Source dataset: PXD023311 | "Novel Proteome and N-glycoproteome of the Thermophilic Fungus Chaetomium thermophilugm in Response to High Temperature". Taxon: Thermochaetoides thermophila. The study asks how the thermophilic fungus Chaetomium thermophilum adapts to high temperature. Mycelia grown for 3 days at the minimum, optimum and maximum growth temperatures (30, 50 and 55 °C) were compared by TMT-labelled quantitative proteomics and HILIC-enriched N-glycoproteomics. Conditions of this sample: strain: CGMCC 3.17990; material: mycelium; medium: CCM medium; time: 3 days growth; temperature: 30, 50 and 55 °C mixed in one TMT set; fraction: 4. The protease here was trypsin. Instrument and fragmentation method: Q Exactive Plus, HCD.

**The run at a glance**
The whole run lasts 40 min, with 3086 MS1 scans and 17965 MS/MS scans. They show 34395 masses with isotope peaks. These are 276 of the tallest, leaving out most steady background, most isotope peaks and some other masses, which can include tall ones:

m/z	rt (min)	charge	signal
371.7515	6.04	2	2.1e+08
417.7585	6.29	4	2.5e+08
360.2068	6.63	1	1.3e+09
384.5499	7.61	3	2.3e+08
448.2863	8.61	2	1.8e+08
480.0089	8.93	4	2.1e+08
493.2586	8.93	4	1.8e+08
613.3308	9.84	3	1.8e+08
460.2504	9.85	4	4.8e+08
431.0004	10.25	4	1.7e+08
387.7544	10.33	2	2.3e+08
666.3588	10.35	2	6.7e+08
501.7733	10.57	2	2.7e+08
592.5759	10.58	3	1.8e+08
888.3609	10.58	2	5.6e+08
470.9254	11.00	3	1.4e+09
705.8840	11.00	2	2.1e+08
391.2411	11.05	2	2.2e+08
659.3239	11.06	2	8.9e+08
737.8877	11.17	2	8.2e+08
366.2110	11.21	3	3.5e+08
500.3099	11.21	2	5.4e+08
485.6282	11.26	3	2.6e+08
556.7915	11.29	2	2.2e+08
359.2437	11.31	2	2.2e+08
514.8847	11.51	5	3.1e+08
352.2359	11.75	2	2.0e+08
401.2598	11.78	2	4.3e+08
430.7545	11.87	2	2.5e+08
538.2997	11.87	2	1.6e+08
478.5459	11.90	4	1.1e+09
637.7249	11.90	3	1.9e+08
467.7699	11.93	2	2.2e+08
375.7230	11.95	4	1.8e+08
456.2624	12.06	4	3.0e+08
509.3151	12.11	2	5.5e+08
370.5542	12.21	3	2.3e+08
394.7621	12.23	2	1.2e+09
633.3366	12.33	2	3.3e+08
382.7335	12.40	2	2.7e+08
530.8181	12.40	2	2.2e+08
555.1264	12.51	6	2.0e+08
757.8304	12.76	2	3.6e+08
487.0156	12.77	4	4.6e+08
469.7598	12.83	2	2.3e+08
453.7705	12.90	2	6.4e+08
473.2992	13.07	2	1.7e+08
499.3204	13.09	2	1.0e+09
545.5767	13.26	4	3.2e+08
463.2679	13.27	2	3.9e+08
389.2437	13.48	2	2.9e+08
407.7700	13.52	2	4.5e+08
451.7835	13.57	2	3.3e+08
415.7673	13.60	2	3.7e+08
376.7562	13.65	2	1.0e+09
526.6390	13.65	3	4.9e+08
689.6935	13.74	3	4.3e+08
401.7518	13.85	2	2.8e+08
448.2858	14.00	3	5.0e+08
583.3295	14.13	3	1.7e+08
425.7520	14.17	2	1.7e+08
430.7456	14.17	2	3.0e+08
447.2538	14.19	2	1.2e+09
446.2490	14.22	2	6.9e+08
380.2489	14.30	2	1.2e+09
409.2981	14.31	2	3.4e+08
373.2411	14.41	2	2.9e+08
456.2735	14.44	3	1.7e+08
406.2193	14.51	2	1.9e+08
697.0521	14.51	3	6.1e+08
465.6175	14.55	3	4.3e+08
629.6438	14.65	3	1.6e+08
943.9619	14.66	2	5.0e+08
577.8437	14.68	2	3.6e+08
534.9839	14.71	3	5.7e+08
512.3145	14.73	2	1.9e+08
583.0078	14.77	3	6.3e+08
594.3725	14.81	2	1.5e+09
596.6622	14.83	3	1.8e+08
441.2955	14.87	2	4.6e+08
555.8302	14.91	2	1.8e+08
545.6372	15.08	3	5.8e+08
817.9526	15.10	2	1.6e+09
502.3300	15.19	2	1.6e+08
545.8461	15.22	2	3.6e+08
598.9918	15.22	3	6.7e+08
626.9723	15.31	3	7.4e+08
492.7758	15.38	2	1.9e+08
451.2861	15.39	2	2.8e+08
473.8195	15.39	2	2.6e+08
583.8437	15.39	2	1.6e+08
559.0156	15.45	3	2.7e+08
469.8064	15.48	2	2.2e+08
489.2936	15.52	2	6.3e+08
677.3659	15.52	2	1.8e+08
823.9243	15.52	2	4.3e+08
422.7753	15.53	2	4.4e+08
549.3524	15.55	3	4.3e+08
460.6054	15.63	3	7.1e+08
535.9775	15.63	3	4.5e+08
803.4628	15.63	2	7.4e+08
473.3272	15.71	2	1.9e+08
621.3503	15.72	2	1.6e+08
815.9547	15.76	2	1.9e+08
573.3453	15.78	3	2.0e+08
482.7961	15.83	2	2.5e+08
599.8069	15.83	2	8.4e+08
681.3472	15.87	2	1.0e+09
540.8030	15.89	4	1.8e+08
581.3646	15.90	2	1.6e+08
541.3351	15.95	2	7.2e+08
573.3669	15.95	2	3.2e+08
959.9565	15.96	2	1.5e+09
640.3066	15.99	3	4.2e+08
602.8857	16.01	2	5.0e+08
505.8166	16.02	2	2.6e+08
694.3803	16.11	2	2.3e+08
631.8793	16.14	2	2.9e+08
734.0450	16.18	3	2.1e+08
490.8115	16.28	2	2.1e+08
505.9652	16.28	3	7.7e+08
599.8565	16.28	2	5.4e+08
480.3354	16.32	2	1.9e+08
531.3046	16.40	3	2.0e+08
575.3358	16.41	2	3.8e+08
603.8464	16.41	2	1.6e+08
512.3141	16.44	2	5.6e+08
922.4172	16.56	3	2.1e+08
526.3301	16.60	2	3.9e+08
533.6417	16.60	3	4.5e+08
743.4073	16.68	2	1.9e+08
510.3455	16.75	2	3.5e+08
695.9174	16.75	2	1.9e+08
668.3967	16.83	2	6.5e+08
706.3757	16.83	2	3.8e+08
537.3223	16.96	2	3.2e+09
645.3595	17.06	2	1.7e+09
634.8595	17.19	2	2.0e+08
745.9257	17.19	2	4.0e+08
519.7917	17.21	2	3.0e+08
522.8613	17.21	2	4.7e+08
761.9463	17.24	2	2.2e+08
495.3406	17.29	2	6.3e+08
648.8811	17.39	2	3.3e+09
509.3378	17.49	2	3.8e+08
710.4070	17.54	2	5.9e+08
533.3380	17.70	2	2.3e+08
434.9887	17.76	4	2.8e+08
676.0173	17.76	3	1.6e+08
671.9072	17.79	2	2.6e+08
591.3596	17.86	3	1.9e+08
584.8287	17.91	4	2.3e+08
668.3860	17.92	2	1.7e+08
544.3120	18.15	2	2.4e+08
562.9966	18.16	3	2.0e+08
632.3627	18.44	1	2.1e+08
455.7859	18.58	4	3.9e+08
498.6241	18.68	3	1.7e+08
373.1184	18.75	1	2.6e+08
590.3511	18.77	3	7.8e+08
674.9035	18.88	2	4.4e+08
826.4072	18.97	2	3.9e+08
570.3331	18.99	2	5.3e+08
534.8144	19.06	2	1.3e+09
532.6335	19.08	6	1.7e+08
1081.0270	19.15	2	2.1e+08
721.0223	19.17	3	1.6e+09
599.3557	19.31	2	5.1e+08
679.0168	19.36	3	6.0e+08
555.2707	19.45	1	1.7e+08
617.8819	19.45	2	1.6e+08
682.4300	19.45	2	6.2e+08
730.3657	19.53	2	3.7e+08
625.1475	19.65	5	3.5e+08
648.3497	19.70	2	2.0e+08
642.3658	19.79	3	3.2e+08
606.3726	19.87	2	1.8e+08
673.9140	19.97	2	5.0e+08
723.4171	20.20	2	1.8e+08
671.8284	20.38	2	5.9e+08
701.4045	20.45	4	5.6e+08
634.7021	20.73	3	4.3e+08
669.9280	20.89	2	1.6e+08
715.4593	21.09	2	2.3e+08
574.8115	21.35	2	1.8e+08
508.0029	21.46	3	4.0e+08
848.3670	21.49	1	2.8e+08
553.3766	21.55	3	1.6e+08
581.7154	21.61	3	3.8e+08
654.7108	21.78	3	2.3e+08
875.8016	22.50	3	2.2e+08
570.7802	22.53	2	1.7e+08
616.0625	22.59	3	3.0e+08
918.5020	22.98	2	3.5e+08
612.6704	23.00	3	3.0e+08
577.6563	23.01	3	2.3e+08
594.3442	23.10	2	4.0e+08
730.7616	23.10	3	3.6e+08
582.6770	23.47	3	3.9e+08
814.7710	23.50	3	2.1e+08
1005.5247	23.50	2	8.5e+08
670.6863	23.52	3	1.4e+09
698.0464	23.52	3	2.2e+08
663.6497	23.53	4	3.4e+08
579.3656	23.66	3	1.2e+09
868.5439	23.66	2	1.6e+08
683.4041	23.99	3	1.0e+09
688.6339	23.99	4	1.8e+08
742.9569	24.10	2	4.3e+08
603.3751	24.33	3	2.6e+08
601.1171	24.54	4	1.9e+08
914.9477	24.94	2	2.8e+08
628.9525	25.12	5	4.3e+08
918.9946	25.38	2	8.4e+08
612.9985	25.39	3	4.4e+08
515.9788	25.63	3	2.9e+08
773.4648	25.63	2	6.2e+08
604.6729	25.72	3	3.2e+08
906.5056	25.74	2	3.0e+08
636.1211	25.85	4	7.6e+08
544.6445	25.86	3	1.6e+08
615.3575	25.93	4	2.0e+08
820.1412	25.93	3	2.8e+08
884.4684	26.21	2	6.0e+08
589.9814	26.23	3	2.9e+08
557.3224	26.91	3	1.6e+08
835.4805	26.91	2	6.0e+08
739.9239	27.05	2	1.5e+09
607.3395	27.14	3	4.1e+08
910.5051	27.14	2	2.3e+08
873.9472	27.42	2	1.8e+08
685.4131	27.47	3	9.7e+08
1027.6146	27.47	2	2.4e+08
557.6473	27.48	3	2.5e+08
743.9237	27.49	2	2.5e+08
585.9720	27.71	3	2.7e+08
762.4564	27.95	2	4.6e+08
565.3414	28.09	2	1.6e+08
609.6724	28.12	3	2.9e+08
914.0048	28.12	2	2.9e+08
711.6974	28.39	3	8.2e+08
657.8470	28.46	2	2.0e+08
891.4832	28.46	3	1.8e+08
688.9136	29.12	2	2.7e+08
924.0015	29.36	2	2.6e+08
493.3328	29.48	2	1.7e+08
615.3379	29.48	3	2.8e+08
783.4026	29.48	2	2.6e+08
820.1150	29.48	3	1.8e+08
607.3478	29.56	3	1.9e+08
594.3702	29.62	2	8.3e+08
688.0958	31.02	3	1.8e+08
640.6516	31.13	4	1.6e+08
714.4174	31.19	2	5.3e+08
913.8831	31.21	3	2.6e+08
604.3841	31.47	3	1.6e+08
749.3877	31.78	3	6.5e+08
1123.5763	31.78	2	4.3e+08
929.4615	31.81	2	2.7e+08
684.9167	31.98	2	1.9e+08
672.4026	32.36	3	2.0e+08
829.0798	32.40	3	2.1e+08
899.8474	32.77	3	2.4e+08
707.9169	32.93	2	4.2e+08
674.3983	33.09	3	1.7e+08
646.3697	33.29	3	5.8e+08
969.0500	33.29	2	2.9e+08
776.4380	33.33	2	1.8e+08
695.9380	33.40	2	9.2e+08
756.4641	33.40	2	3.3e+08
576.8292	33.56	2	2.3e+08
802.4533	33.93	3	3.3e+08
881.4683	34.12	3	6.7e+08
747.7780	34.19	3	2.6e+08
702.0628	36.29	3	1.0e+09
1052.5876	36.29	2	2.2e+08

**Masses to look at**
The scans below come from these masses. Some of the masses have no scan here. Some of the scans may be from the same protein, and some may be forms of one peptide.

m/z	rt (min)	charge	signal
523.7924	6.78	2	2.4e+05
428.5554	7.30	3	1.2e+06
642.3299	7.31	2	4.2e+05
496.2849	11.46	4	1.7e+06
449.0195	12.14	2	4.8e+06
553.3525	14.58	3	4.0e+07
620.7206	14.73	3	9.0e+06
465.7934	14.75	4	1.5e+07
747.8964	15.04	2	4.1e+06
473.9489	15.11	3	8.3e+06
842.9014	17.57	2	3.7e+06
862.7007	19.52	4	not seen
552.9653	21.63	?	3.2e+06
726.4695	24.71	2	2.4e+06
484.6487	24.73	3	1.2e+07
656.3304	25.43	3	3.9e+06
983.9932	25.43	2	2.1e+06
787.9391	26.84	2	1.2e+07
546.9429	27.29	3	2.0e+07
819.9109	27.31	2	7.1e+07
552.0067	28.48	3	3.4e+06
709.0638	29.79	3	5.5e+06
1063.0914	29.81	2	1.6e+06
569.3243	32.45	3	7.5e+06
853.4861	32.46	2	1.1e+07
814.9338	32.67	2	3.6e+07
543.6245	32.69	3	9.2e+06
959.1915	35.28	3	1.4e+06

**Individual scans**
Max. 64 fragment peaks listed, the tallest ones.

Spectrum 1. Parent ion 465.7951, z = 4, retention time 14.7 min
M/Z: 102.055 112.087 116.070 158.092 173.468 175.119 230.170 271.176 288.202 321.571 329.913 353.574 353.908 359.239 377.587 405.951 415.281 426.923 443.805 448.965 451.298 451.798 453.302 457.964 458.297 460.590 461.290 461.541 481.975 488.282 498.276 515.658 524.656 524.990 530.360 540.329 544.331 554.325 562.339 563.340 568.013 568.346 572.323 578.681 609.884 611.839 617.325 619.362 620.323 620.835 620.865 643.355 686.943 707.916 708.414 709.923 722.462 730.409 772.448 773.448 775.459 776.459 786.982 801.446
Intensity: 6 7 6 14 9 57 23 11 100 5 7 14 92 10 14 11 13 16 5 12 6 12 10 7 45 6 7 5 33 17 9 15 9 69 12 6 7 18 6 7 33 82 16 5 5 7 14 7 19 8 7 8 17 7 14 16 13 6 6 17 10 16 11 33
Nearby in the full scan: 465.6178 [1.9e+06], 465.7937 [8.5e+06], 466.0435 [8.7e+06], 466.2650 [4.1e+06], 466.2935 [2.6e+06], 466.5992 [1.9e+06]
Candidate: (tmt)-K(tmt)K(tmt)DALEAEIR
Probability: 90%
Other candidates: none
Protein: Probable 26S proteasome regulatory subunit p27 (CTHT_0053980, G0SBL2, Chaetomium thermophilum)
Peaks accounted for: 288.202: y2 | 353.908: b3^3 | 524.990: b8^3 | 175.119: y1 | 458.297: b6^3 | 801.446: y7 | 481.975: b7^3 | 230.170: whole tag | 686.943: b6^2 | 488.282: y4 | 617.325: y5 | 377.587: b4^3 | 158.092: y1-NH3 | 722.462: b7^2 | 415.281: b5^3 | 530.360: b3^2 | 786.982: b8^2 | 271.176: y2-NH3 | 544.331: int K(tmt)DA | 112.087: imm R-NH3 | 461.290: prec-H2O^4 | 102.055: imm E | 730.409: y6 | 461.541: prec-NH3^4

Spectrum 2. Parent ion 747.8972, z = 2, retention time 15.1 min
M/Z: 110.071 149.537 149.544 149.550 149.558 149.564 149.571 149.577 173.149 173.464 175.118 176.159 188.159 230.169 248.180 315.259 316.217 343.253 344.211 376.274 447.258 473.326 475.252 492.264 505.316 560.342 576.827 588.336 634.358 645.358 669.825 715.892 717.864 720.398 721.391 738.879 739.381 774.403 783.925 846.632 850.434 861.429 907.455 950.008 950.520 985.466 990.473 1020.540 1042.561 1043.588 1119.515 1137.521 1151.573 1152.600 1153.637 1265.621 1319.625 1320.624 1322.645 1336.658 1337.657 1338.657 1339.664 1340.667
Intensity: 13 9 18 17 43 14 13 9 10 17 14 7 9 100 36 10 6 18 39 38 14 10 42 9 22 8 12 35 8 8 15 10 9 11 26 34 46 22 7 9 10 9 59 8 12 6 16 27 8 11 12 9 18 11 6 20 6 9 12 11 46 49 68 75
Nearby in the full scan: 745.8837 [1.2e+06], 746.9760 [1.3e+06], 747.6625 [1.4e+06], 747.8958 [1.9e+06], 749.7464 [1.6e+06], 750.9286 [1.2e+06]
Candidate: (tmt)-NMIGESEEK(tmt)
Probability: 99%
Other candidates: none
Protein: Putative rho1 guanine nucleotide exchange factor (CTHT_0013450, G0S1F9, Chaetomium thermophilum)
Peaks accounted for: 230.169: whole tag | 907.455: y6 | 739.381: prec-NH3^2 | 475.252: b2 | 344.211: b1 | 376.274: y1 | 588.336: b3 | 1020.540: y7 | 721.391: y4 | 774.403: b5 | 505.316: y2 | 1151.573: y8 | 990.473: b7 | 447.258: a2 | 1119.515: b8 | 850.434: y5 | 861.429: b6 | 560.342: a3 | 645.358: b4 | 634.358: y3 | 316.217: a1

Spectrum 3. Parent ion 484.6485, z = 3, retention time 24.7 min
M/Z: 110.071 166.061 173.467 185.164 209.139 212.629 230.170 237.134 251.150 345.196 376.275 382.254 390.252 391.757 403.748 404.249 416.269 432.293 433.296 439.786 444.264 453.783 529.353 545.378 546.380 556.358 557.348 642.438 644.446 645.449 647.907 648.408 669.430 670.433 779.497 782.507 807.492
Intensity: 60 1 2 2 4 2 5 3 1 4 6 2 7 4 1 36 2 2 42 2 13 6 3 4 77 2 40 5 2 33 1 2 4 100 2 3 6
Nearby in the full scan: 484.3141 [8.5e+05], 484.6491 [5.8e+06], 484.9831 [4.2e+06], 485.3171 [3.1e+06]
Candidate: (tmt)-DVILHVIGK(tmt)
Probability: 99%
Other candidates: none
Protein: 3-isopropylmalate dehydratase (CTHT_0030240, G0S3Q4, Chaetomium thermophilum)
Peaks accounted for: 670.433: b4 | 546.380: y3 | 110.071: imm H | 433.296: y2 | 557.348: b3 | 404.249: b5^2 | 645.449: y4 | 444.264: b2 | 807.492: b5 | 376.275: y1 | 453.783: b6^2 | 642.438: a4 | 230.170: whole tag | 345.196: b1 | 209.139: int HV-CO | 391.757: y5^2 | 782.507: y5 | 529.353: a3 | 237.134: int HV | 416.269: a2 | 439.786: y6-NH3^2 | 779.497: a5 | 251.150: int LH

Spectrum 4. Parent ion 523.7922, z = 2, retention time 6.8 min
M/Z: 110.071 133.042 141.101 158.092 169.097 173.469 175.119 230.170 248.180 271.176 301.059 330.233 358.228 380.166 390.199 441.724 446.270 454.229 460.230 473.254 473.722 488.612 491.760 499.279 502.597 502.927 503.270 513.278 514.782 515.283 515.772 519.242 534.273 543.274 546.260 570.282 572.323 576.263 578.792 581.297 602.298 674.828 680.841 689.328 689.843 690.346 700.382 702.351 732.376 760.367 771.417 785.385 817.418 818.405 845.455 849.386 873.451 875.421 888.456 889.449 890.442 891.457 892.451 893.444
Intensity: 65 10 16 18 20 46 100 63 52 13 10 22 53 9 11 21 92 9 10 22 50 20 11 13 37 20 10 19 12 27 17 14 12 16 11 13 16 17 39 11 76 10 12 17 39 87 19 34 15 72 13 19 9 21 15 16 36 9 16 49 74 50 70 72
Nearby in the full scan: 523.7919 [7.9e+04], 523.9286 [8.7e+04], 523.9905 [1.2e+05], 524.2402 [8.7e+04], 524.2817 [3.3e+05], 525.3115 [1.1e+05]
Candidate: (tmt)-NEVQATR
Probability: 90%
Other candidates: none
Protein: isopentenyl-diphosphate Delta-isomerase (CTHT_0033420, G0S5S2, Chaetomium thermophilum)
Peaks accounted for: 175.119: y1 | 230.170: whole tag | 515.283: prec-NH3^2 | 473.254: b2 | 700.382: b4 | 158.092: y1-NH3 | 572.323: b3 | 771.417: b5 | 514.782: prec-H2O^2

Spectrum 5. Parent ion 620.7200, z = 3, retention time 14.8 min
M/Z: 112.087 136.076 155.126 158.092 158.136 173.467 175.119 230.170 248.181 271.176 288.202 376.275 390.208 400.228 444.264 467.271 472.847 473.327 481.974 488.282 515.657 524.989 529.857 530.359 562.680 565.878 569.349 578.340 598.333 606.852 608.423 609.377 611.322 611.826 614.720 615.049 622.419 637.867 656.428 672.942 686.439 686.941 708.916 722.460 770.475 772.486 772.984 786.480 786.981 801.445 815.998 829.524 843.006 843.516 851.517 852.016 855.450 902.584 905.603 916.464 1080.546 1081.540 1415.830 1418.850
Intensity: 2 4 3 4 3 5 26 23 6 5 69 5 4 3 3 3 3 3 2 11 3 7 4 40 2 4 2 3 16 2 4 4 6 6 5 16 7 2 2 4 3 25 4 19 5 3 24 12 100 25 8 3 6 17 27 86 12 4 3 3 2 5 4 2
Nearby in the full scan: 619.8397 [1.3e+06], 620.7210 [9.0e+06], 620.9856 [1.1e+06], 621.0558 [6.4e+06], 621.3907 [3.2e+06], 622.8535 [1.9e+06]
The same neutral mass as scan 1, in a different charge state and at about the same time. Recurring here: that scan's b3^2, b6^2, b7^2, b8^2, y1, y2, y4 and y7.
Candidate: (tmt)-K(tmt)K(tmt)DALEAEIR
Probability: 99%
Other candidates: none
Protein: Probable 26S proteasome regulatory subunit p27 (CTHT_0053980, G0SBL2, Chaetomium thermophilum)
Peaks accounted for: 786.981: b8^2 | 288.202: y2 | 530.359: b3^2 | 175.119: y1 | 801.445: y7 | 686.941: b6^2 | 230.170: whole tag | 722.460: b7^2 | 843.516: b9^2 | 615.049: prec-NH3^3 | 488.282: y4 | 622.419: b5^2 | 614.720: prec-H2O^3 | 271.176: y2-NH3 | 158.092: y1-NH3 | 565.878: b4^2 | 472.847: b2^2 | 916.464: y8 | 112.087: imm R-NH3

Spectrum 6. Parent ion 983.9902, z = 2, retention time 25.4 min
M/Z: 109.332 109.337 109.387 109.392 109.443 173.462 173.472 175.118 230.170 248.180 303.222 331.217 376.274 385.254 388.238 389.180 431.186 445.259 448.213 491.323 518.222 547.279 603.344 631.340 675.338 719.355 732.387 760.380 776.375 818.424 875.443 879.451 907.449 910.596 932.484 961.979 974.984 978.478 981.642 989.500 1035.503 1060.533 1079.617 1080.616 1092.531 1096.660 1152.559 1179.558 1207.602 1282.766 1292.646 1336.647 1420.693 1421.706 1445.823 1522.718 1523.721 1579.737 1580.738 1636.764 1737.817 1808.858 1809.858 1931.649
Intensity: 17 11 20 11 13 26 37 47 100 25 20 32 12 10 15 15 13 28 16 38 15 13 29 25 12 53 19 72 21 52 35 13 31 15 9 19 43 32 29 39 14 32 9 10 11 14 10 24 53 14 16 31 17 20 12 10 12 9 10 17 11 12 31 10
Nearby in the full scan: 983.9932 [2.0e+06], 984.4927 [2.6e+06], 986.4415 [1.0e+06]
Candidate: (tmt)-TGGWEFAGGSLQVSGER
Probability: 99%
Other candidates: none
Protein: Threonylcarbamoyl-AMP synthase (CTHT_0057130, G0SCG4, Chaetomium thermophilum)
Peaks accounted for: 230.170: whole tag | 760.380: b5 | 1207.602: y12 | 175.118: y1 | 974.984: prec-H2O^2 | 989.500: y10 | 875.443: y8 | 978.478: b7 | 331.217: b1 | 1060.533: y11 | 907.449: b6 | 1336.647: y13 | 603.344: a4 | 445.259: b3 | 631.340: b4 | 1179.558: b10 | 303.222: a1 | 1421.706: b12 M+1 | 732.387: a5 | 1636.764: y16 | 1420.693: b12 | 1292.646: b11 | 448.213: y4 | 388.238: b2 | 1035.503: b8 | 431.186: y4-NH3 | 547.279: y5 | 879.451: a6 | 1523.721: y14 M+1 | 675.338: y6 | 1092.531: b9 | 1580.738: y15 M+1 | 1522.718: y14 | 932.484: y9 | 1579.737: y15

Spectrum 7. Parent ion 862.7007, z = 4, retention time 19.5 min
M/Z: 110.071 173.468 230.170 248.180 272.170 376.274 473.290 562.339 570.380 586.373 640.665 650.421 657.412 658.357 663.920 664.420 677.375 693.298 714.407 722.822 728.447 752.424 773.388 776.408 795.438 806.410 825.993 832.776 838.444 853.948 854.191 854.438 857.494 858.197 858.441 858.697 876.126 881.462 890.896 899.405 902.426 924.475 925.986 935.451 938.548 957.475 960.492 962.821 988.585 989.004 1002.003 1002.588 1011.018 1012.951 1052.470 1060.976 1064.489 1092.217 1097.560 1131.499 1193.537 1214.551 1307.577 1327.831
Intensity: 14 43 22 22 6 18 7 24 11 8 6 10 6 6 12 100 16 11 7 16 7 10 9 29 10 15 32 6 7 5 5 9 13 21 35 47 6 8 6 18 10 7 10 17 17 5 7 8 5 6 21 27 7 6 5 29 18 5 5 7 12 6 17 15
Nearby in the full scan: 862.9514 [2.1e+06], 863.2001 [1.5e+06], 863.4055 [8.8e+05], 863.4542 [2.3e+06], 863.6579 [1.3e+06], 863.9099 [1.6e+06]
Candidate: (tmt)-TAALAAELK(tmt)PPEPGAQHNEEEEDGEK(tmt)
Probability: 99%
Other candidates: none
Protein: Uncharacterized protein (CTHT_0048620, G0SB23, Chaetomium thermophilum)
Peaks accounted for: 664.420: b9^2 | 858.697: prec-NH3^4 M+1 | 858.441: prec-NH3^4 | 825.993: b12^2 | 1060.976: y17^2 | 1002.588: b16^2 | 562.339: y3 | 230.170: whole tag | 858.197: prec-H2O^4 | 899.405: y14^2 | 1064.489: y7 | 376.274: y1 | 1307.577: y9 | 935.451: y6 | 938.548: b15^2 | 722.822: y10^2 | 806.410: y5 | 1327.831: b9 | 110.071: imm H | 857.494: b7 | 1193.537: y8 | 752.424: b18^3 | 795.438: b19^3 | 881.462: b21^3 | 586.373: b4 | 962.821: b23^3 | 728.447: b6 | 473.290: b3 | 924.475: b22^3 | 838.444: b20^3 | 714.407: b17^3 | 890.896: y14-NH3^2 | 657.412: b5 | 1052.470: y17-NH3^2

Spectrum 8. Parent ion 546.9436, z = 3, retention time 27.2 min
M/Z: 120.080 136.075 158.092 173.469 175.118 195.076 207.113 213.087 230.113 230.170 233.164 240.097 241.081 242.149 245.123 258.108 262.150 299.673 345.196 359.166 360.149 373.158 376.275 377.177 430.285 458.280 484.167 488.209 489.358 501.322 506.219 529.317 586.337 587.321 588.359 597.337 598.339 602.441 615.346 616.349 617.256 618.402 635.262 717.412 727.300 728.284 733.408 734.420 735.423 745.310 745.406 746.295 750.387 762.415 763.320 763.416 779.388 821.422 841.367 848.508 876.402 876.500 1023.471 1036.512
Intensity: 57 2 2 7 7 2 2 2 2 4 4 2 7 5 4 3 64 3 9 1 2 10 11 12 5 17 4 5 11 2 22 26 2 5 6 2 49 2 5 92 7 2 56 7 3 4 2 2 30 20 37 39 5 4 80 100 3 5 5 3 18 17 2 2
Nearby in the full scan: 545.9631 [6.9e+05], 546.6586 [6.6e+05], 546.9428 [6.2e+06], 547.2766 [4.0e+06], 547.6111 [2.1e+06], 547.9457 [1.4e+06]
Candidate: (tmt)-DIASFIQEEDSR
Probability: 99%
Other candidates: none
Protein: 3-isopropylmalate dehydratase (CTHT_0030240, G0S3Q4, Chaetomium thermophilum)
Peaks accounted for: 763.416: b5 | 616.349: b4 | 763.320: y6 | 262.150: y2 | 120.080: imm F | 635.262: y5 | 598.339: b4-H2O | 746.295: y6-NH3 | 745.406: b5-H2O | 735.423: a5 | 529.317: b3 | 506.219: y4 | 745.310: y6-H2O | 876.402: y7 | 458.280: b2 | 876.500: b6 | 377.177: y3 | 373.158: y6-H2O^2 | 345.196: b1 | 175.118: y1 | 617.256: y5-H2O | 430.285: a2 | 488.209: y4-H2O | 242.149: int IQ | 245.123: y2-NH3 | 230.170: whole tag | 258.108: int QE | 848.508: a6 | 158.092: y1-NH3 | 360.149: y3-NH3 | 501.322: a3 | 1023.471: y8 | 240.097: int QE-H2O | 230.113: int QE-CO | 359.166: y3-H2O

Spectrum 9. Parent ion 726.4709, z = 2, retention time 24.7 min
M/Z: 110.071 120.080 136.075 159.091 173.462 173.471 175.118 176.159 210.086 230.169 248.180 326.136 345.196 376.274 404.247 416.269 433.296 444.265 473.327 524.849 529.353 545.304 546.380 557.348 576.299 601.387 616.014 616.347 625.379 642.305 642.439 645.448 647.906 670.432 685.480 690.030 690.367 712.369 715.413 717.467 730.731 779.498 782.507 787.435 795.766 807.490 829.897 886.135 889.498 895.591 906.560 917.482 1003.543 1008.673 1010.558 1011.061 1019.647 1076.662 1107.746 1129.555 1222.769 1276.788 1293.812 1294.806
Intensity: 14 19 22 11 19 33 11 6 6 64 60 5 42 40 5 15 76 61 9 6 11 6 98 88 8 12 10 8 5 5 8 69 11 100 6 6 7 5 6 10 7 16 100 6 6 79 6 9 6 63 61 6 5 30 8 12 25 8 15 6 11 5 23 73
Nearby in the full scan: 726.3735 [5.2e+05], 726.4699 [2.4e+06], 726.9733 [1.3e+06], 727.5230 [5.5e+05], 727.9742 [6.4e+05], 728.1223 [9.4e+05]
The same neutral mass as scan 3, in a different charge state and at about the same time. The peaks in common include that scan's b4, b5, b5^2, y1, y2, y3, y4 and y5.
Candidate: (tmt)-DVILHVIGK(tmt)
Probability: 99%
Other candidates: none
Protein: 3-isopropylmalate dehydratase (CTHT_0030240, G0S3Q4, Chaetomium thermophilum)
Peaks accounted for: 782.507: y5 | 670.432: b4 | 546.380: y3 | 557.348: b3 | 807.490: b5 | 433.296: y2 | 645.448: y4 | 230.169: whole tag | 895.591: y6 | 906.560: b6 | 444.265: b2 | 345.196: b1 | 376.274: y1 | 1008.673: y7 | 1019.647: b7 | 779.498: a5 | 1107.746: y8 | 416.269: a2 | 110.071: imm H | 529.353: a3 | 717.467: prec-H2O^2 | 642.439: a4 | 1076.662: b8 | 404.247: b5^2

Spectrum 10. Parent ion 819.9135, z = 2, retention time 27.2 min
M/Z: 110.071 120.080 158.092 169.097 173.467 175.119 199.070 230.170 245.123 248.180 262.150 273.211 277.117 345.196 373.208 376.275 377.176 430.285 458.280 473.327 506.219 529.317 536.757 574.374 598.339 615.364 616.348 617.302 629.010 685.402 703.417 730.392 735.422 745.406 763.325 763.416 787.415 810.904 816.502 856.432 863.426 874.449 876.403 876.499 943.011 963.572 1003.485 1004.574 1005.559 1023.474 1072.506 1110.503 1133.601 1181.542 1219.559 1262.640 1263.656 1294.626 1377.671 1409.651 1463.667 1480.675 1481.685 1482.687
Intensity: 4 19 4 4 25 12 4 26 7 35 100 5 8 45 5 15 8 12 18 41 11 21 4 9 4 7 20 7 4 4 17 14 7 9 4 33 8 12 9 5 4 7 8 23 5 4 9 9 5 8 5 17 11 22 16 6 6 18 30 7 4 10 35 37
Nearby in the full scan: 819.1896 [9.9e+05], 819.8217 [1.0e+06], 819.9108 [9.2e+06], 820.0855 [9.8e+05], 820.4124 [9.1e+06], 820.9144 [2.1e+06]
Same neutral mass as scan 8, in a different charge state and at about the same time. Recurring here: scan 8's b6, y1, y2, y3, y4, y6, y7 and y8.
Candidate: (tmt)-DIASFIQEEDSR
Probability: 99%
Other candidates: none
Protein: 3-isopropylmalate dehydratase (CTHT_0030240, G0S3Q4, Chaetomium thermophilum)
Peaks accounted for: 262.150: y2 | 345.196: b1 | 763.416: b5 | 1377.671: b10 | 230.170: whole tag | 876.499: b6 | 1181.542: y10 | 529.317: b3 | 616.348: b4 | 120.080: imm F | 1294.626: y11 | 458.280: b2 | 1110.503: y9 | 175.119: y1 | 810.904: prec-H2O^2 | 430.285: a2 | 1133.601: b8 | 506.219: y4 | 745.406: b5-H2O | 876.403: y7 | 1023.474: y8 | 377.176: y3 | 245.123: y2-NH3 | 735.422: a5 | 1262.640: b9 | 158.092: y1-NH3 | 763.325: y6 | 598.339: b4-H2O

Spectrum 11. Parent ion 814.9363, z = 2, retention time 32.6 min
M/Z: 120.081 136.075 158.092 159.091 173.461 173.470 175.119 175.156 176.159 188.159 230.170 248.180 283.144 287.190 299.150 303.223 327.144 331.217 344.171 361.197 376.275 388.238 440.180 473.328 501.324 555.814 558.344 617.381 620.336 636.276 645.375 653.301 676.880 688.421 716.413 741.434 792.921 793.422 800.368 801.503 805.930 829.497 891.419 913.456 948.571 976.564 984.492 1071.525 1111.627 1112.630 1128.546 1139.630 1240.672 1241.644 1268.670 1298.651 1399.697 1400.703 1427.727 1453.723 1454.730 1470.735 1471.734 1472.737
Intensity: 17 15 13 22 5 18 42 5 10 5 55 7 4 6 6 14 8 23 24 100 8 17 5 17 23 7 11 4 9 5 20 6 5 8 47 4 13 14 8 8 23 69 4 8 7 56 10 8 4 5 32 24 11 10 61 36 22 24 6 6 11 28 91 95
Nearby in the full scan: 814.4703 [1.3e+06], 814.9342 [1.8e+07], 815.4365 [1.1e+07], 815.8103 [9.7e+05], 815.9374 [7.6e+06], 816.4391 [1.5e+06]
Candidate: (tmt)-TGLGSALFYEWR
Probability: 99%
Other candidates: none
Protein: 3-isopropylmalate dehydratase (CTHT_0030240, G0S3Q4, Chaetomium thermophilum)
Peaks accounted for: 361.197: y2 | 829.497: b7 | 1268.670: b10 | 976.564: b8 | 230.170: whole tag | 716.413: b6 | 175.119: y1 | 1298.651: y11 | 1128.546: y9 | 344.171: y2-NH3 | 1139.630: b9 | 501.324: b3 | 331.217: b1 | 805.930: prec-H2O^2 | 159.091: imm W | 645.375: b5 | 388.238: b2 | 473.328: a3 | 120.081: imm F | 136.075: imm Y | 303.223: a1 | 158.092: y1-NH3 | 558.344: b4 | 1240.672: a10 | 984.492: y7 | 800.368: y5 | 1071.525: y8 | 688.421: a6 | 913.456: y6 | 801.503: a7 | 948.571: a8 | 653.301: y4 | 636.276: y4-NH3 | 1112.630: a9 M+1 | 440.180: int FYE | 1111.627: a9 | 617.381: a5

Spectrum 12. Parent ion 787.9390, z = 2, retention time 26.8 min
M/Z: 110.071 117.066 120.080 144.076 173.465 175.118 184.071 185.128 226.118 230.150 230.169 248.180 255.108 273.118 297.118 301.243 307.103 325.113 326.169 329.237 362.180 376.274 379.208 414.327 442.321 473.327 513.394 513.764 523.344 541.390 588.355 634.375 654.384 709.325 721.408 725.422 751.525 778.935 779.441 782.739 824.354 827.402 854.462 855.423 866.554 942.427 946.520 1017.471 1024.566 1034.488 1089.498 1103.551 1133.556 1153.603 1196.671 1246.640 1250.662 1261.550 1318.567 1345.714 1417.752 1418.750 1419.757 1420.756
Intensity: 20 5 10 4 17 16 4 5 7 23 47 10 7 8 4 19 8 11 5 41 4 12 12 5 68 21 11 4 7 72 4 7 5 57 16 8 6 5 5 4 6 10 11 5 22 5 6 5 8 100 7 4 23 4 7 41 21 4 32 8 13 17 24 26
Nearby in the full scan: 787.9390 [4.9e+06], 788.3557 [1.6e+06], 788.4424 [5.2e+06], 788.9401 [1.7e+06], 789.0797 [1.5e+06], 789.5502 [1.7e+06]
Candidate: (tmt)-VLVPIDSNEFGR
Probability: 99%
Other candidates: none
Protein: Phosphatidylserine decarboxylase proenzyme 2 (PSD2, G0SDP0, Chaetomium thermophilum)
Peaks accounted for: 1034.488: y9 | 541.390: b3 | 442.321: b2 | 709.325: y6 | 230.169: whole tag | 1246.640: y11 | 329.237: b1 | 1133.556: y10 | 866.554: b6 | 301.243: a1 | 175.118: y1 | 379.208: y3 | 513.394: a3 | 120.080: imm F | 1196.671: b9 | 824.354: y7 | 751.525: b5 | 779.441: prec-H2O^2 M+1 | 1017.471: y9-NH3 | 778.935: prec-H2O^2 | 326.169: int PID | 414.327: a2 | 362.180: y3-NH3

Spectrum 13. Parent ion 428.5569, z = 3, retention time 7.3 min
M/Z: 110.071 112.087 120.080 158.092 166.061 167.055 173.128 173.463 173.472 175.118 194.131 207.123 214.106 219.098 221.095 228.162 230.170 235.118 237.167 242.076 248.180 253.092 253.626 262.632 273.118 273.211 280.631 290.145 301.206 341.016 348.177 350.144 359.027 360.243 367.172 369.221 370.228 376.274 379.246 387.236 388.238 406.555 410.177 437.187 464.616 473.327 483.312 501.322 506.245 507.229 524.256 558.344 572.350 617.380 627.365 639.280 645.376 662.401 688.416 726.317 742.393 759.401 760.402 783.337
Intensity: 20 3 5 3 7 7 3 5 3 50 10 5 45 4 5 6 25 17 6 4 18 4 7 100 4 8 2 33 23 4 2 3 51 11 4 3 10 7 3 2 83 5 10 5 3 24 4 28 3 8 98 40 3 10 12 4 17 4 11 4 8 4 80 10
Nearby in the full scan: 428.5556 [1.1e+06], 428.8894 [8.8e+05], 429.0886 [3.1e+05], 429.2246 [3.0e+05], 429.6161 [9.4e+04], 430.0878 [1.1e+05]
Candidate: (tmt)-ASIGSDPHDR
Probability: 99%
Other candidates: none
Protein: Methylenetetrahydrofolate reductase-like protein (CTHT_0065570, G0SG99, Chaetomium thermophilum)
Peaks accounted for: 262.632: y4^2 | 524.256: y4 | 388.238: b2 | 760.402: b6 | 175.118: y1 | 214.106: y3^2 | 558.344: b4 | 290.145: y2 | 501.322: b3 | 230.170: whole tag | 473.327: a3 | 301.206: b1 | 110.071: imm H | 645.376: b5 | 235.118: int PH | 627.365: b5-H2O | 360.243: a2 | 370.228: b2-H2O | 617.380: a5 | 783.337: y7 | 410.177: y3-NH3 | 507.229: y4-NH3 | 742.393: b6-H2O | 273.211: a1 | 253.626: y4-H2O^2 | 207.123: int PH-CO | 273.118: y2-NH3 | 639.280: y5 | 726.317: y6 | 483.312: b3-H2O | 253.092: int HD | 350.144: int DPH | 506.245: y4-H2O | 112.087: imm R-NH3 | 158.092: y1-NH3

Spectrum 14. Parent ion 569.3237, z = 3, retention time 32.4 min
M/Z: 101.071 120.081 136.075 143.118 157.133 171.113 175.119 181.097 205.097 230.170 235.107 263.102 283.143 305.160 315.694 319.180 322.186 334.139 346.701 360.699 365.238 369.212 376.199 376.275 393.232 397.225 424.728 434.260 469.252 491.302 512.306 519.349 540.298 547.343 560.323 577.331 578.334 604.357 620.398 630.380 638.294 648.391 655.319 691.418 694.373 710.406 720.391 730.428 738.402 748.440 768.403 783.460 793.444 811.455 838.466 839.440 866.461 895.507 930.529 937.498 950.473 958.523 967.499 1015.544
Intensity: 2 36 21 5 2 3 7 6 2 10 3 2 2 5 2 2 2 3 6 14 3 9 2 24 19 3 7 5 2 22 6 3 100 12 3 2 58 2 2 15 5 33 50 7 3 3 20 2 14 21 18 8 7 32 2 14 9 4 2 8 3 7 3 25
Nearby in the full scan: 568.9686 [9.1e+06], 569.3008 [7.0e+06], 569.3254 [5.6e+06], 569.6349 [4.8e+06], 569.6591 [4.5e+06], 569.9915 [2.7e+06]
Candidate: (tmt)-FGITYFGLSDK(tmt)
Probability: 99%
Other candidates: none
Protein: 3-isopropylmalate dehydratase (CTHT_0030240, G0S3Q4, Chaetomium thermophilum)
Peaks accounted for: 578.334: y3 | 120.081: imm F | 648.391: b4 | 811.455: b5 | 1015.544: b7 | 376.275: y1 | 491.302: y2 | 748.440: y5 | 136.075: imm Y | 630.380: b4-H2O | 547.343: b3 | 230.170: whole tag | 783.460: a5 | 958.523: b6 | 793.444: b5-H2O | 691.418: y4 | 434.260: b2 | 143.118: int GI-CO | 895.507: y6 | 519.349: a3 | 560.323: y3-H2O | 171.113: int GI | 930.529: a6 | 730.428: y5-H2O | 620.398: a4 | 205.097: int FG

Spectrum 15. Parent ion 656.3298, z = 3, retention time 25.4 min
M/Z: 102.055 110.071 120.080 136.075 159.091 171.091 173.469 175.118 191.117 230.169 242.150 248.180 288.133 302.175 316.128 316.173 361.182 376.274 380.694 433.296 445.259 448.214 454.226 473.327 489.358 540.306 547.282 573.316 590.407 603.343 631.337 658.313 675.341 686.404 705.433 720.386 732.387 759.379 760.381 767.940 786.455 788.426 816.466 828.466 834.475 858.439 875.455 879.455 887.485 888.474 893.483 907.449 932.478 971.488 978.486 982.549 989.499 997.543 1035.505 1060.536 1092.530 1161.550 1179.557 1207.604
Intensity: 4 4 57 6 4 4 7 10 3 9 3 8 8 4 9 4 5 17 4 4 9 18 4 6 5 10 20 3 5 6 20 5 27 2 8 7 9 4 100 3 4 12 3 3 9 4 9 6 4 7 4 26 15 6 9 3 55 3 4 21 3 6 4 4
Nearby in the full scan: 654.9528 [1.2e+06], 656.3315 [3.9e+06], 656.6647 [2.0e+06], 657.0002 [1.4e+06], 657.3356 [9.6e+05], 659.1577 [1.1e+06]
Same neutral mass as scan 6, in a different charge state and at about the same time. Shared peaks include scan 6's y4, y5, y6, y8, y9, y10, y11 and y12.
Candidate: (tmt)-TGGWEFAGGSLQVSGER
Probability: 99%
Other candidates: none
Protein: Threonylcarbamoyl-AMP synthase (CTHT_0057130, G0SCG4, Chaetomium thermophilum)
Peaks accounted for: 760.381: b5 | 120.080: imm F | 989.499: y10 | 675.341: y6 | 907.449: b6 | 1060.536: y11 | 631.337: b4 | 547.282: y5 | 448.214: y4 | 932.478: y9 | 788.426: y7 | 175.118: y1 | 316.128: int WE | 732.387: a5 | 875.455: y8 | 230.169: whole tag | 445.259: b3 | 978.486: b7 | 288.133: int WE-CO | 1161.550: b10-H2O | 603.343: a4 | 971.488: y10-H2O | 879.455: a6 | 361.182: y3 | 658.313: y6-NH3 | 159.091: imm W | 1179.557: b10 | 1035.505: b8 | 1207.604: y12 | 102.055: imm E | 1092.530: b9 | 242.150: int LQ

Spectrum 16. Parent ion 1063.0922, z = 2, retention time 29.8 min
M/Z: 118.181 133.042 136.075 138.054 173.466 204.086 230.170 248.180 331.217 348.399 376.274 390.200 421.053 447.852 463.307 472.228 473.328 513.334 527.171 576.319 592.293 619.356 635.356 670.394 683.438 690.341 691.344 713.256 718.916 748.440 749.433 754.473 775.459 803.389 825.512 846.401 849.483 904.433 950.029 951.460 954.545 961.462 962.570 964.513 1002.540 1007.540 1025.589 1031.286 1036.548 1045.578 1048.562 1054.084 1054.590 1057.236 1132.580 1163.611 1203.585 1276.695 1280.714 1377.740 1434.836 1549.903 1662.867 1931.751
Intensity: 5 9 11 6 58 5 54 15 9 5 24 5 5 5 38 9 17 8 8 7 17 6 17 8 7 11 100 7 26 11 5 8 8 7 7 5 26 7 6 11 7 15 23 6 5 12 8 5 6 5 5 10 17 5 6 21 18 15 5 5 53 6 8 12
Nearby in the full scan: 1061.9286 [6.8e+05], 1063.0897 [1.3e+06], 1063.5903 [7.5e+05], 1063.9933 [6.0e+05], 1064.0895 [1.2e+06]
Candidate: (tmt)-TGTSDPYLVLTLGDSK(tmt)
Probability: 99%
Other candidates: none
Protein: Phosphatidylserine decarboxylase proenzyme 2 (PSD2, G0SDP0, Chaetomium thermophilum)
Peaks accounted for: 691.344: b5 | 230.170: whole tag | 1434.836: y11 | 463.307: y2 | 849.483: y6 | 376.274: y1 | 962.570: y7 | 1163.611: b9 | 635.356: y4 | 1054.590: prec-H2O^2 M+1 | 1276.695: b10 | 951.460: b7 | 136.075: imm Y | 748.440: y5 | 1054.084: prec-H2O^2 | 331.217: b1 | 1662.867: b14 | 576.319: b4 | 1377.740: b11

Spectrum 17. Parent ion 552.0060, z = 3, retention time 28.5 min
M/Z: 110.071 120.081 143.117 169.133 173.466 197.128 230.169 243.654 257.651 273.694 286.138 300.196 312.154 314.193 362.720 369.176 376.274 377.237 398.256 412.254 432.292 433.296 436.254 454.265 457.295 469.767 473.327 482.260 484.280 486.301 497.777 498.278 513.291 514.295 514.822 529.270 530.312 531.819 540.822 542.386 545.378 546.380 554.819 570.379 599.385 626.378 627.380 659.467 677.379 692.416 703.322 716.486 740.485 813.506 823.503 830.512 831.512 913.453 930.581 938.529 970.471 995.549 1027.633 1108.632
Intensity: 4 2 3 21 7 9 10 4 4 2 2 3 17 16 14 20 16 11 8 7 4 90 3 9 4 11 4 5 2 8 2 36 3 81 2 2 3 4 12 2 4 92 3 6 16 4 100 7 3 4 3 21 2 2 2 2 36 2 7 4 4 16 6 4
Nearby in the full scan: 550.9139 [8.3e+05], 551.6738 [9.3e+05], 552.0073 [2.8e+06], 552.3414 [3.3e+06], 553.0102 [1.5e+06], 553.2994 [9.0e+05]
Candidate: (tmt)-FHIPVDGILGK(tmt)
Probability: 99%
Other candidates: none
Protein: Phosphatidylserine decarboxylase proenzyme 2 (PSD2, G0SDP0, Chaetomium thermophilum)
Peaks accounted for: 627.380: b3 | 546.380: y3 | 433.296: y2 | 514.295: b2 | 498.278: b7^2 | 831.512: y6 | 716.486: y5 | 169.133: int PV-CO | 369.176: int PVDG | 312.154: int PVD | 995.549: b7 | 599.385: a3 | 376.274: y1 | 314.193: b3^2 | 362.720: b4^2 | 469.767: b6^2 | 377.237: b1 | 230.169: whole tag | 197.128: int PV | 486.301: a2 | 930.581: y7 | 659.467: y4 | 412.254: b5^2 | 1027.633: y8 | 482.260: int PVDGI | 938.529: b6 | 110.071: imm H | 257.651: b2^2 | 1108.632: b8 | 554.819: b8^2 | 813.506: y6-H2O | 120.081: imm F | 823.503: b5 | 286.138: int DGI | 273.694: y3^2

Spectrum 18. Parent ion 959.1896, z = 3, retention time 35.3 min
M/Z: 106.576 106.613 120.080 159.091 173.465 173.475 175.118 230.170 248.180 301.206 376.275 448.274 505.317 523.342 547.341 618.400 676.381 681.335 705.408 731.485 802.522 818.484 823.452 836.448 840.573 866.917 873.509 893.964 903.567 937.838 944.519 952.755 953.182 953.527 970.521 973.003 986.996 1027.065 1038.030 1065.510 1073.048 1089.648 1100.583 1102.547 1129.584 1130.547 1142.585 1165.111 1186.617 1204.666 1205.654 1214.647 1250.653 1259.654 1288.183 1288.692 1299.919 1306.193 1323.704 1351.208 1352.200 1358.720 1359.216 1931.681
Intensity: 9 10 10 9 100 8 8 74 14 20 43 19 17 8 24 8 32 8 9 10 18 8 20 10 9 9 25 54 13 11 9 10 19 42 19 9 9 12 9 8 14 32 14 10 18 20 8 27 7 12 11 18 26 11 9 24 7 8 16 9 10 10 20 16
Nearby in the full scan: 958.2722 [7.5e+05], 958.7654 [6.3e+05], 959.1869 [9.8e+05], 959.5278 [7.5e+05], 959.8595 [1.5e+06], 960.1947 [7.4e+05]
Candidate: (tmt)-AFVEFFC(cam)PSK(tmt)DWTALLEK(tmt)
Probability: 99%
Other candidates: none
Protein: Methylenetetrahydrofolate reductase-like protein (CTHT_0065570, G0SG99, Chaetomium thermophilum)
Peaks accounted for: 230.170: whole tag | 893.964: b11^2 | 376.275: y1 | 953.527: y12^2 | 676.381: b4 | 1089.648: y7 | 1165.111: y15^2 | 1250.653: b17^2 | 873.509: y11^2 | 1288.692: y17^2 M+1 | 547.341: b3 | 301.206: b1 | 823.452: b5 | 1130.547: b7 | 970.521: b6 | 953.182: prec-H2O^3 | 448.274: b2 | 802.522: y5 | 1214.647: y16^2 | 1129.584: b15^2 | 505.317: y2 | 1073.048: b14^2 | 1100.583: y14^2 | 903.567: y6 | 1204.666: y8 | 1027.065: y13^2 | 1205.654: y16-H2O^2 | 731.485: y4 | 836.448: b10^2 | 120.080: imm F | 1102.547: a7 | 986.996: b12^2 | 1288.183: y17^2 | 159.091: imm W | 944.519: y12-H2O^2 | 618.400: y3

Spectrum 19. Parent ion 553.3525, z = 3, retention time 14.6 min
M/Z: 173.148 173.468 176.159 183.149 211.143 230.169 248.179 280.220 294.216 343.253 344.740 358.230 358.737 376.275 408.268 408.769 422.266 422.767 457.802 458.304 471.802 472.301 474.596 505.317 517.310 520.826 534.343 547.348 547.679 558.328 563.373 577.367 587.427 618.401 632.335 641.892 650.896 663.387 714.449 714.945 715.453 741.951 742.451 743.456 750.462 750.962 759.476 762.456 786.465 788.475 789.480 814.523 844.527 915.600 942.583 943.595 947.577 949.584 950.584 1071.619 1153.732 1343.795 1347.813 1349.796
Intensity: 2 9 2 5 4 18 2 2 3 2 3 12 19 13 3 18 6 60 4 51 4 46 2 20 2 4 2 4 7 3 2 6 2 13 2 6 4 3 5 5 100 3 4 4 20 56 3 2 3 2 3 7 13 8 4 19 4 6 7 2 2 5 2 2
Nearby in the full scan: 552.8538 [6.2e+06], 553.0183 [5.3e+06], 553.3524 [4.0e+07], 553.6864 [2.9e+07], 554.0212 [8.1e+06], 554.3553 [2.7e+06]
Candidate: (tmt)-K(tmt)EQVPLEK(tmt)
Probability: 99%
Other candidates: none
Protein: isopentenyl-diphosphate Delta-isomerase (CTHT_0033420, G0S5S2, Chaetomium thermophilum)
Peaks accounted for: 715.453: y4 | 422.767: b3^2 | 472.301: b4^2 | 505.317: y2 | 358.737: b2^2 | 943.595: b4 | 230.169: whole tag | 618.401: y3 | 376.275: y1 | 844.527: b3 | 358.230: y4^2 | 915.600: a4 | 814.523: y5 | 547.679: prec-NH3^3 | 577.367: b6^2 | 641.892: b7^2 | 183.149: int PL-CO | 520.826: b5^2 | 942.583: y6 | 547.348: prec-H2O^3 | 211.143: int PL | 294.216: b1^2 | 1071.619: y7 | 1153.732: b6 | 587.427: b1

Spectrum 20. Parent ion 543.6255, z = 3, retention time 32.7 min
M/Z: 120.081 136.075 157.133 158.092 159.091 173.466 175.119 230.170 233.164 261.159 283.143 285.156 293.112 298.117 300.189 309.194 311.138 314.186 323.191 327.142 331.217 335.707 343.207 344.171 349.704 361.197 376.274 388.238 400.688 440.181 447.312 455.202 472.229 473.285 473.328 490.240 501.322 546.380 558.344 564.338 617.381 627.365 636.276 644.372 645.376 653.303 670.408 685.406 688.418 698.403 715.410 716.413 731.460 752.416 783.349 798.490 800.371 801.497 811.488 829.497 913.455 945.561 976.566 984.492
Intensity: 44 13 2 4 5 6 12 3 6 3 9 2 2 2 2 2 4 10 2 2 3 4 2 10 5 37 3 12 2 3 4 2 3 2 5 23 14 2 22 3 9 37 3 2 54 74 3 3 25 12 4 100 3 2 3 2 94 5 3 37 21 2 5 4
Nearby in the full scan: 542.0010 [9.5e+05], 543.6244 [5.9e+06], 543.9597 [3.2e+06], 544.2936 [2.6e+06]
Same neutral mass as scan 11, in a different charge state and at about the same time. Shared peaks include scan 11's b7, b8, y1, y2, y4, y5, y6 and y7.
Candidate: (tmt)-TGLGSALFYEWR
Probability: 99%
Other candidates: none
Protein: 3-isopropylmalate dehydratase (CTHT_0030240, G0S3Q4, Chaetomium thermophilum)
Peaks accounted for: 716.413: b6 | 800.371: y5 | 653.303: y4 | 645.376: b5 | 120.081: imm F | 627.365: b5-H2O | 361.197: y2 | 829.497: b7 | 688.418: a6 | 490.240: y3 | 558.344: b4 | 913.455: y6 | 501.322: b3 | 136.075: imm Y | 175.119: y1 | 388.238: b2 | 698.403: b6-H2O | 344.171: y2-NH3 | 617.381: a5 | 283.143: int FY-CO | 233.164: int LF-CO | 801.497: a7 | 473.328: a3 | 976.566: b8 | 159.091: imm W | 311.138: int FY | 984.492: y7 | 158.092: y1-NH3 | 230.170: whole tag | 331.217: b1 | 811.488: b7-H2O | 261.159: int LF | 636.276: y4-NH3 | 783.349: y5-NH3 | 440.181: int FYE | 472.229: y3-H2O | 293.112: int YE | 400.688: y5^2

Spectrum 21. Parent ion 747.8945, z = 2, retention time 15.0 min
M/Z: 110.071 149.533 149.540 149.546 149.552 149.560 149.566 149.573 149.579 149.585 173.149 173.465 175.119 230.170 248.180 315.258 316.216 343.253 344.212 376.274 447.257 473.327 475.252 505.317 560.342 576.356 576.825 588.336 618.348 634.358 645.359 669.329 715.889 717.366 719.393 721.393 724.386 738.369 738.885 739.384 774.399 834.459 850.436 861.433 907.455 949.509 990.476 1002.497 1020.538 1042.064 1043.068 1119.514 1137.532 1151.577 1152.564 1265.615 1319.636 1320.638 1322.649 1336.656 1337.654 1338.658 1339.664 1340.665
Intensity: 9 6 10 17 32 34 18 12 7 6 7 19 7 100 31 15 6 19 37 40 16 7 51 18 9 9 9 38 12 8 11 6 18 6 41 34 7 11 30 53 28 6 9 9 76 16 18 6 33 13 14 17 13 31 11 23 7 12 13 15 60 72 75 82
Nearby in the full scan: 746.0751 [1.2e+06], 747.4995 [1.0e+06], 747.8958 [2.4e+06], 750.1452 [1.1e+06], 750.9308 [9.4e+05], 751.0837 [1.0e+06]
Same precursor as scan 2 and at about the same time. The peaks in common include that scan's y1, y2, y3, y4, y5, y6, y7 and y8.
Candidate: (tmt)-NMIGESEEK(tmt)
Probability: 99%
Other candidates: none
Protein: Putative rho1 guanine nucleotide exchange factor (CTHT_0013450, G0S1F9, Chaetomium thermophilum)
Peaks accounted for: 230.170: whole tag | 907.455: y6 | 739.384: prec-NH3^2 | 475.252: b2 | 376.274: y1 | 588.336: b3 | 344.212: b1 | 721.393: y4 | 1020.538: y7 | 1151.577: y8 | 738.885: prec-H2O^2 | 774.399: b5 | 505.317: y2 | 990.476: b7 | 1119.514: b8 | 447.257: a2 | 645.359: b4 | 850.436: y5 | 861.433: b6 | 560.342: a3 | 634.358: y3 | 316.216: a1

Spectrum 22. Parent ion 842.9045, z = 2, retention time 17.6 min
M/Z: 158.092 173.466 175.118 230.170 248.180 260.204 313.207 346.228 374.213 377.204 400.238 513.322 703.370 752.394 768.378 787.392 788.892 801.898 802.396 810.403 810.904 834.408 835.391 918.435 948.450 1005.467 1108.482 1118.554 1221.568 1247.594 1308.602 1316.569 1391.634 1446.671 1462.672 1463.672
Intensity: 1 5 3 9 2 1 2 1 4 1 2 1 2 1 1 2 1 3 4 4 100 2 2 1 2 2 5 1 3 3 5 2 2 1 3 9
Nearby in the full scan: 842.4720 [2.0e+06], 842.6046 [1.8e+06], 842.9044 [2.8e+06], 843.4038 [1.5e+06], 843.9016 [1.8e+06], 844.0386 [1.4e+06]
Candidate: (tmt)-M(ox)SIC(cam)NMSIEAGAR
Probability: 90%
Other candidates: none
Protein: 3-isopropylmalate dehydratase (CTHT_0030240, G0S3Q4, Chaetomium thermophilum)
Peaks accounted for: 810.904: prec-CH4SO^2 | 230.170: whole tag | 1308.602: y12 | 1108.482: y10 | 374.213: y4 | 175.118: y1 | 1221.568: y11 | 1247.594: b9-CH4SO | 1005.467: b7-CH4SO | 787.392: b5-CH4SO | 400.238: b2-CH4SO | 834.408: y8 | 948.450: y9 | 703.370: y7 | 918.435: b6-CH4SO | 1118.554: b8-CH4SO | 377.204: b1 | 513.322: b3-CH4SO | 158.092: y1-NH3

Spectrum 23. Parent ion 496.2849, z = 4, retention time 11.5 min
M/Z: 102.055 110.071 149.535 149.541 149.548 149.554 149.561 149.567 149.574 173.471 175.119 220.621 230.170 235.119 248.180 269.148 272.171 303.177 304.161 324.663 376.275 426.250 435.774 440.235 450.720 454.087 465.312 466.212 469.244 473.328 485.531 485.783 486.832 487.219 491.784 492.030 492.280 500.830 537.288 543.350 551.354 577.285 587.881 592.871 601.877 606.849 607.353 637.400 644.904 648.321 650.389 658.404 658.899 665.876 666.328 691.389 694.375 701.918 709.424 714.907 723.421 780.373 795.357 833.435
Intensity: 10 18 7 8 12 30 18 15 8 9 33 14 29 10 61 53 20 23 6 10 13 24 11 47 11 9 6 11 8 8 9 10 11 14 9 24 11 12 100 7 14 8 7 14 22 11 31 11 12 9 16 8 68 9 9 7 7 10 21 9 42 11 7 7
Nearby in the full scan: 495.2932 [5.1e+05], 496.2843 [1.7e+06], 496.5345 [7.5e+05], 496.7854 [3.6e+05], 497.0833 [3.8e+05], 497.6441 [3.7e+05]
Candidate: no reliable match

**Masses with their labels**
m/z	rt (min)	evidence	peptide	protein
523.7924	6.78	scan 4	(tmt)-NEVQATR	isopentenyl-diphosphate Delta-isomerase (G0S5S2)
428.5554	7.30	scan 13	(tmt)-ASIGSDPHDR	Methylenetetrahydrofolate reductase-like protein (G0SG99)
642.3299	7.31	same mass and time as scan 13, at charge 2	(tmt)-ASIGSDPHDR	Methylenetetrahydrofolate reductase-like protein (G0SG99)
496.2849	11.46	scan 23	unknown	-
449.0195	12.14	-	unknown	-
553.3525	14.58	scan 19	(tmt)-K(tmt)EQVPLEK(tmt)	isopentenyl-diphosphate Delta-isomerase (G0S5S2)
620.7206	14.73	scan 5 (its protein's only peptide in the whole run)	(tmt)-K(tmt)K(tmt)DALEAEIR	Probable 26S proteasome regulatory subunit p27 (G0SBL2) (rests on one peptide)
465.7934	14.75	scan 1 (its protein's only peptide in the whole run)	(tmt)-K(tmt)K(tmt)DALEAEIR	Probable 26S proteasome regulatory subunit p27 (G0SBL2) (rests on one peptide)
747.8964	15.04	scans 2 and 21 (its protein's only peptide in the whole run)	(tmt)-NMIGESEEK(tmt)	Putative rho1 guanine nucleotide exchange factor (G0S1F9) (rests on one peptide)
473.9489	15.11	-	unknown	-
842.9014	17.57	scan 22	(tmt)-M(ox)SIC(cam)NMSIEAGAR	3-isopropylmalate dehydratase (G0S3Q4)
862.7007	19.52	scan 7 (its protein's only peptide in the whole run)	(tmt)-TAALAAELK(tmt)PPEPGAQHNEEEEDGEK(tmt)	Uncharacterized protein (G0SB23) (rests on one peptide)
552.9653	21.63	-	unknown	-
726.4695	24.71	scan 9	(tmt)-DVILHVIGK(tmt)	3-isopropylmalate dehydratase (G0S3Q4)
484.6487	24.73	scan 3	(tmt)-DVILHVIGK(tmt)	3-isopropylmalate dehydratase (G0S3Q4)
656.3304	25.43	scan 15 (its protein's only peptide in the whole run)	(tmt)-TGGWEFAGGSLQVSGER	Threonylcarbamoyl-AMP synthase (G0SCG4) (rests on one peptide)
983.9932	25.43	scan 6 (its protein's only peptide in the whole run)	(tmt)-TGGWEFAGGSLQVSGER	Threonylcarbamoyl-AMP synthase (G0SCG4) (rests on one peptide)
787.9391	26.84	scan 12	(tmt)-VLVPIDSNEFGR	PSD2
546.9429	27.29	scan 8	(tmt)-DIASFIQEEDSR	3-isopropylmalate dehydratase (G0S3Q4)
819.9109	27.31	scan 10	(tmt)-DIASFIQEEDSR	3-isopropylmalate dehydratase (G0S3Q4)
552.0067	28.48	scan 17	(tmt)-FHIPVDGILGK(tmt)	PSD2
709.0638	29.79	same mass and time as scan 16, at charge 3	(tmt)-TGTSDPYLVLTLGDSK(tmt)	PSD2
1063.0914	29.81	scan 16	(tmt)-TGTSDPYLVLTLGDSK(tmt)	PSD2
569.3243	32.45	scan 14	(tmt)-FGITYFGLSDK(tmt)	3-isopropylmalate dehydratase (G0S3Q4)
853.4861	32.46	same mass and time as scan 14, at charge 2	(tmt)-FGITYFGLSDK(tmt)	3-isopropylmalate dehydratase (G0S3Q4)
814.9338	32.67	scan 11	(tmt)-TGLGSALFYEWR	3-isopropylmalate dehydratase (G0S3Q4)
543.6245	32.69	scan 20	(tmt)-TGLGSALFYEWR	3-isopropylmalate dehydratase (G0S3Q4)
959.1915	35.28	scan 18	(tmt)-AFVEFFC(cam)PSK(tmt)DWTALLEK(tmt)	Methylenetetrahydrofolate reductase-like protein (G0SG99)

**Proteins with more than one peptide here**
- Scans 3, 8, 9, 10, 11, 14, 20 and 22: 5 peptides of 3-isopropylmalate dehydratase (CTHT_0030240, G0S3Q4, Chaetomium thermophilum). These scans cover residues 81-92, 105-115, 194-202, 229-241 and 580-591 of its 783 residues.
- Scans 4 and 19: 2 peptides of isopentenyl-diphosphate Delta-isomerase (CTHT_0033420, G0S5S2, Chaetomium thermophilum). These scans cover residues 148-155 and 194-200 of its 253 residues.
- Scans 12, 16 and 17: 3 peptides of Phosphatidylserine decarboxylase proenzyme 2 (PSD2, G0SDP0, Chaetomium thermophilum). These scans cover residues 61-76, 927-937 and 966-977 of its 1113 residues.
- Scans 13 and 18: 2 peptides of Methylenetetrahydrofolate reductase-like protein (CTHT_0065570, G0SG99, Chaetomium thermophilum). These scans cover residues 359-368 and 536-553 of its 692 residues.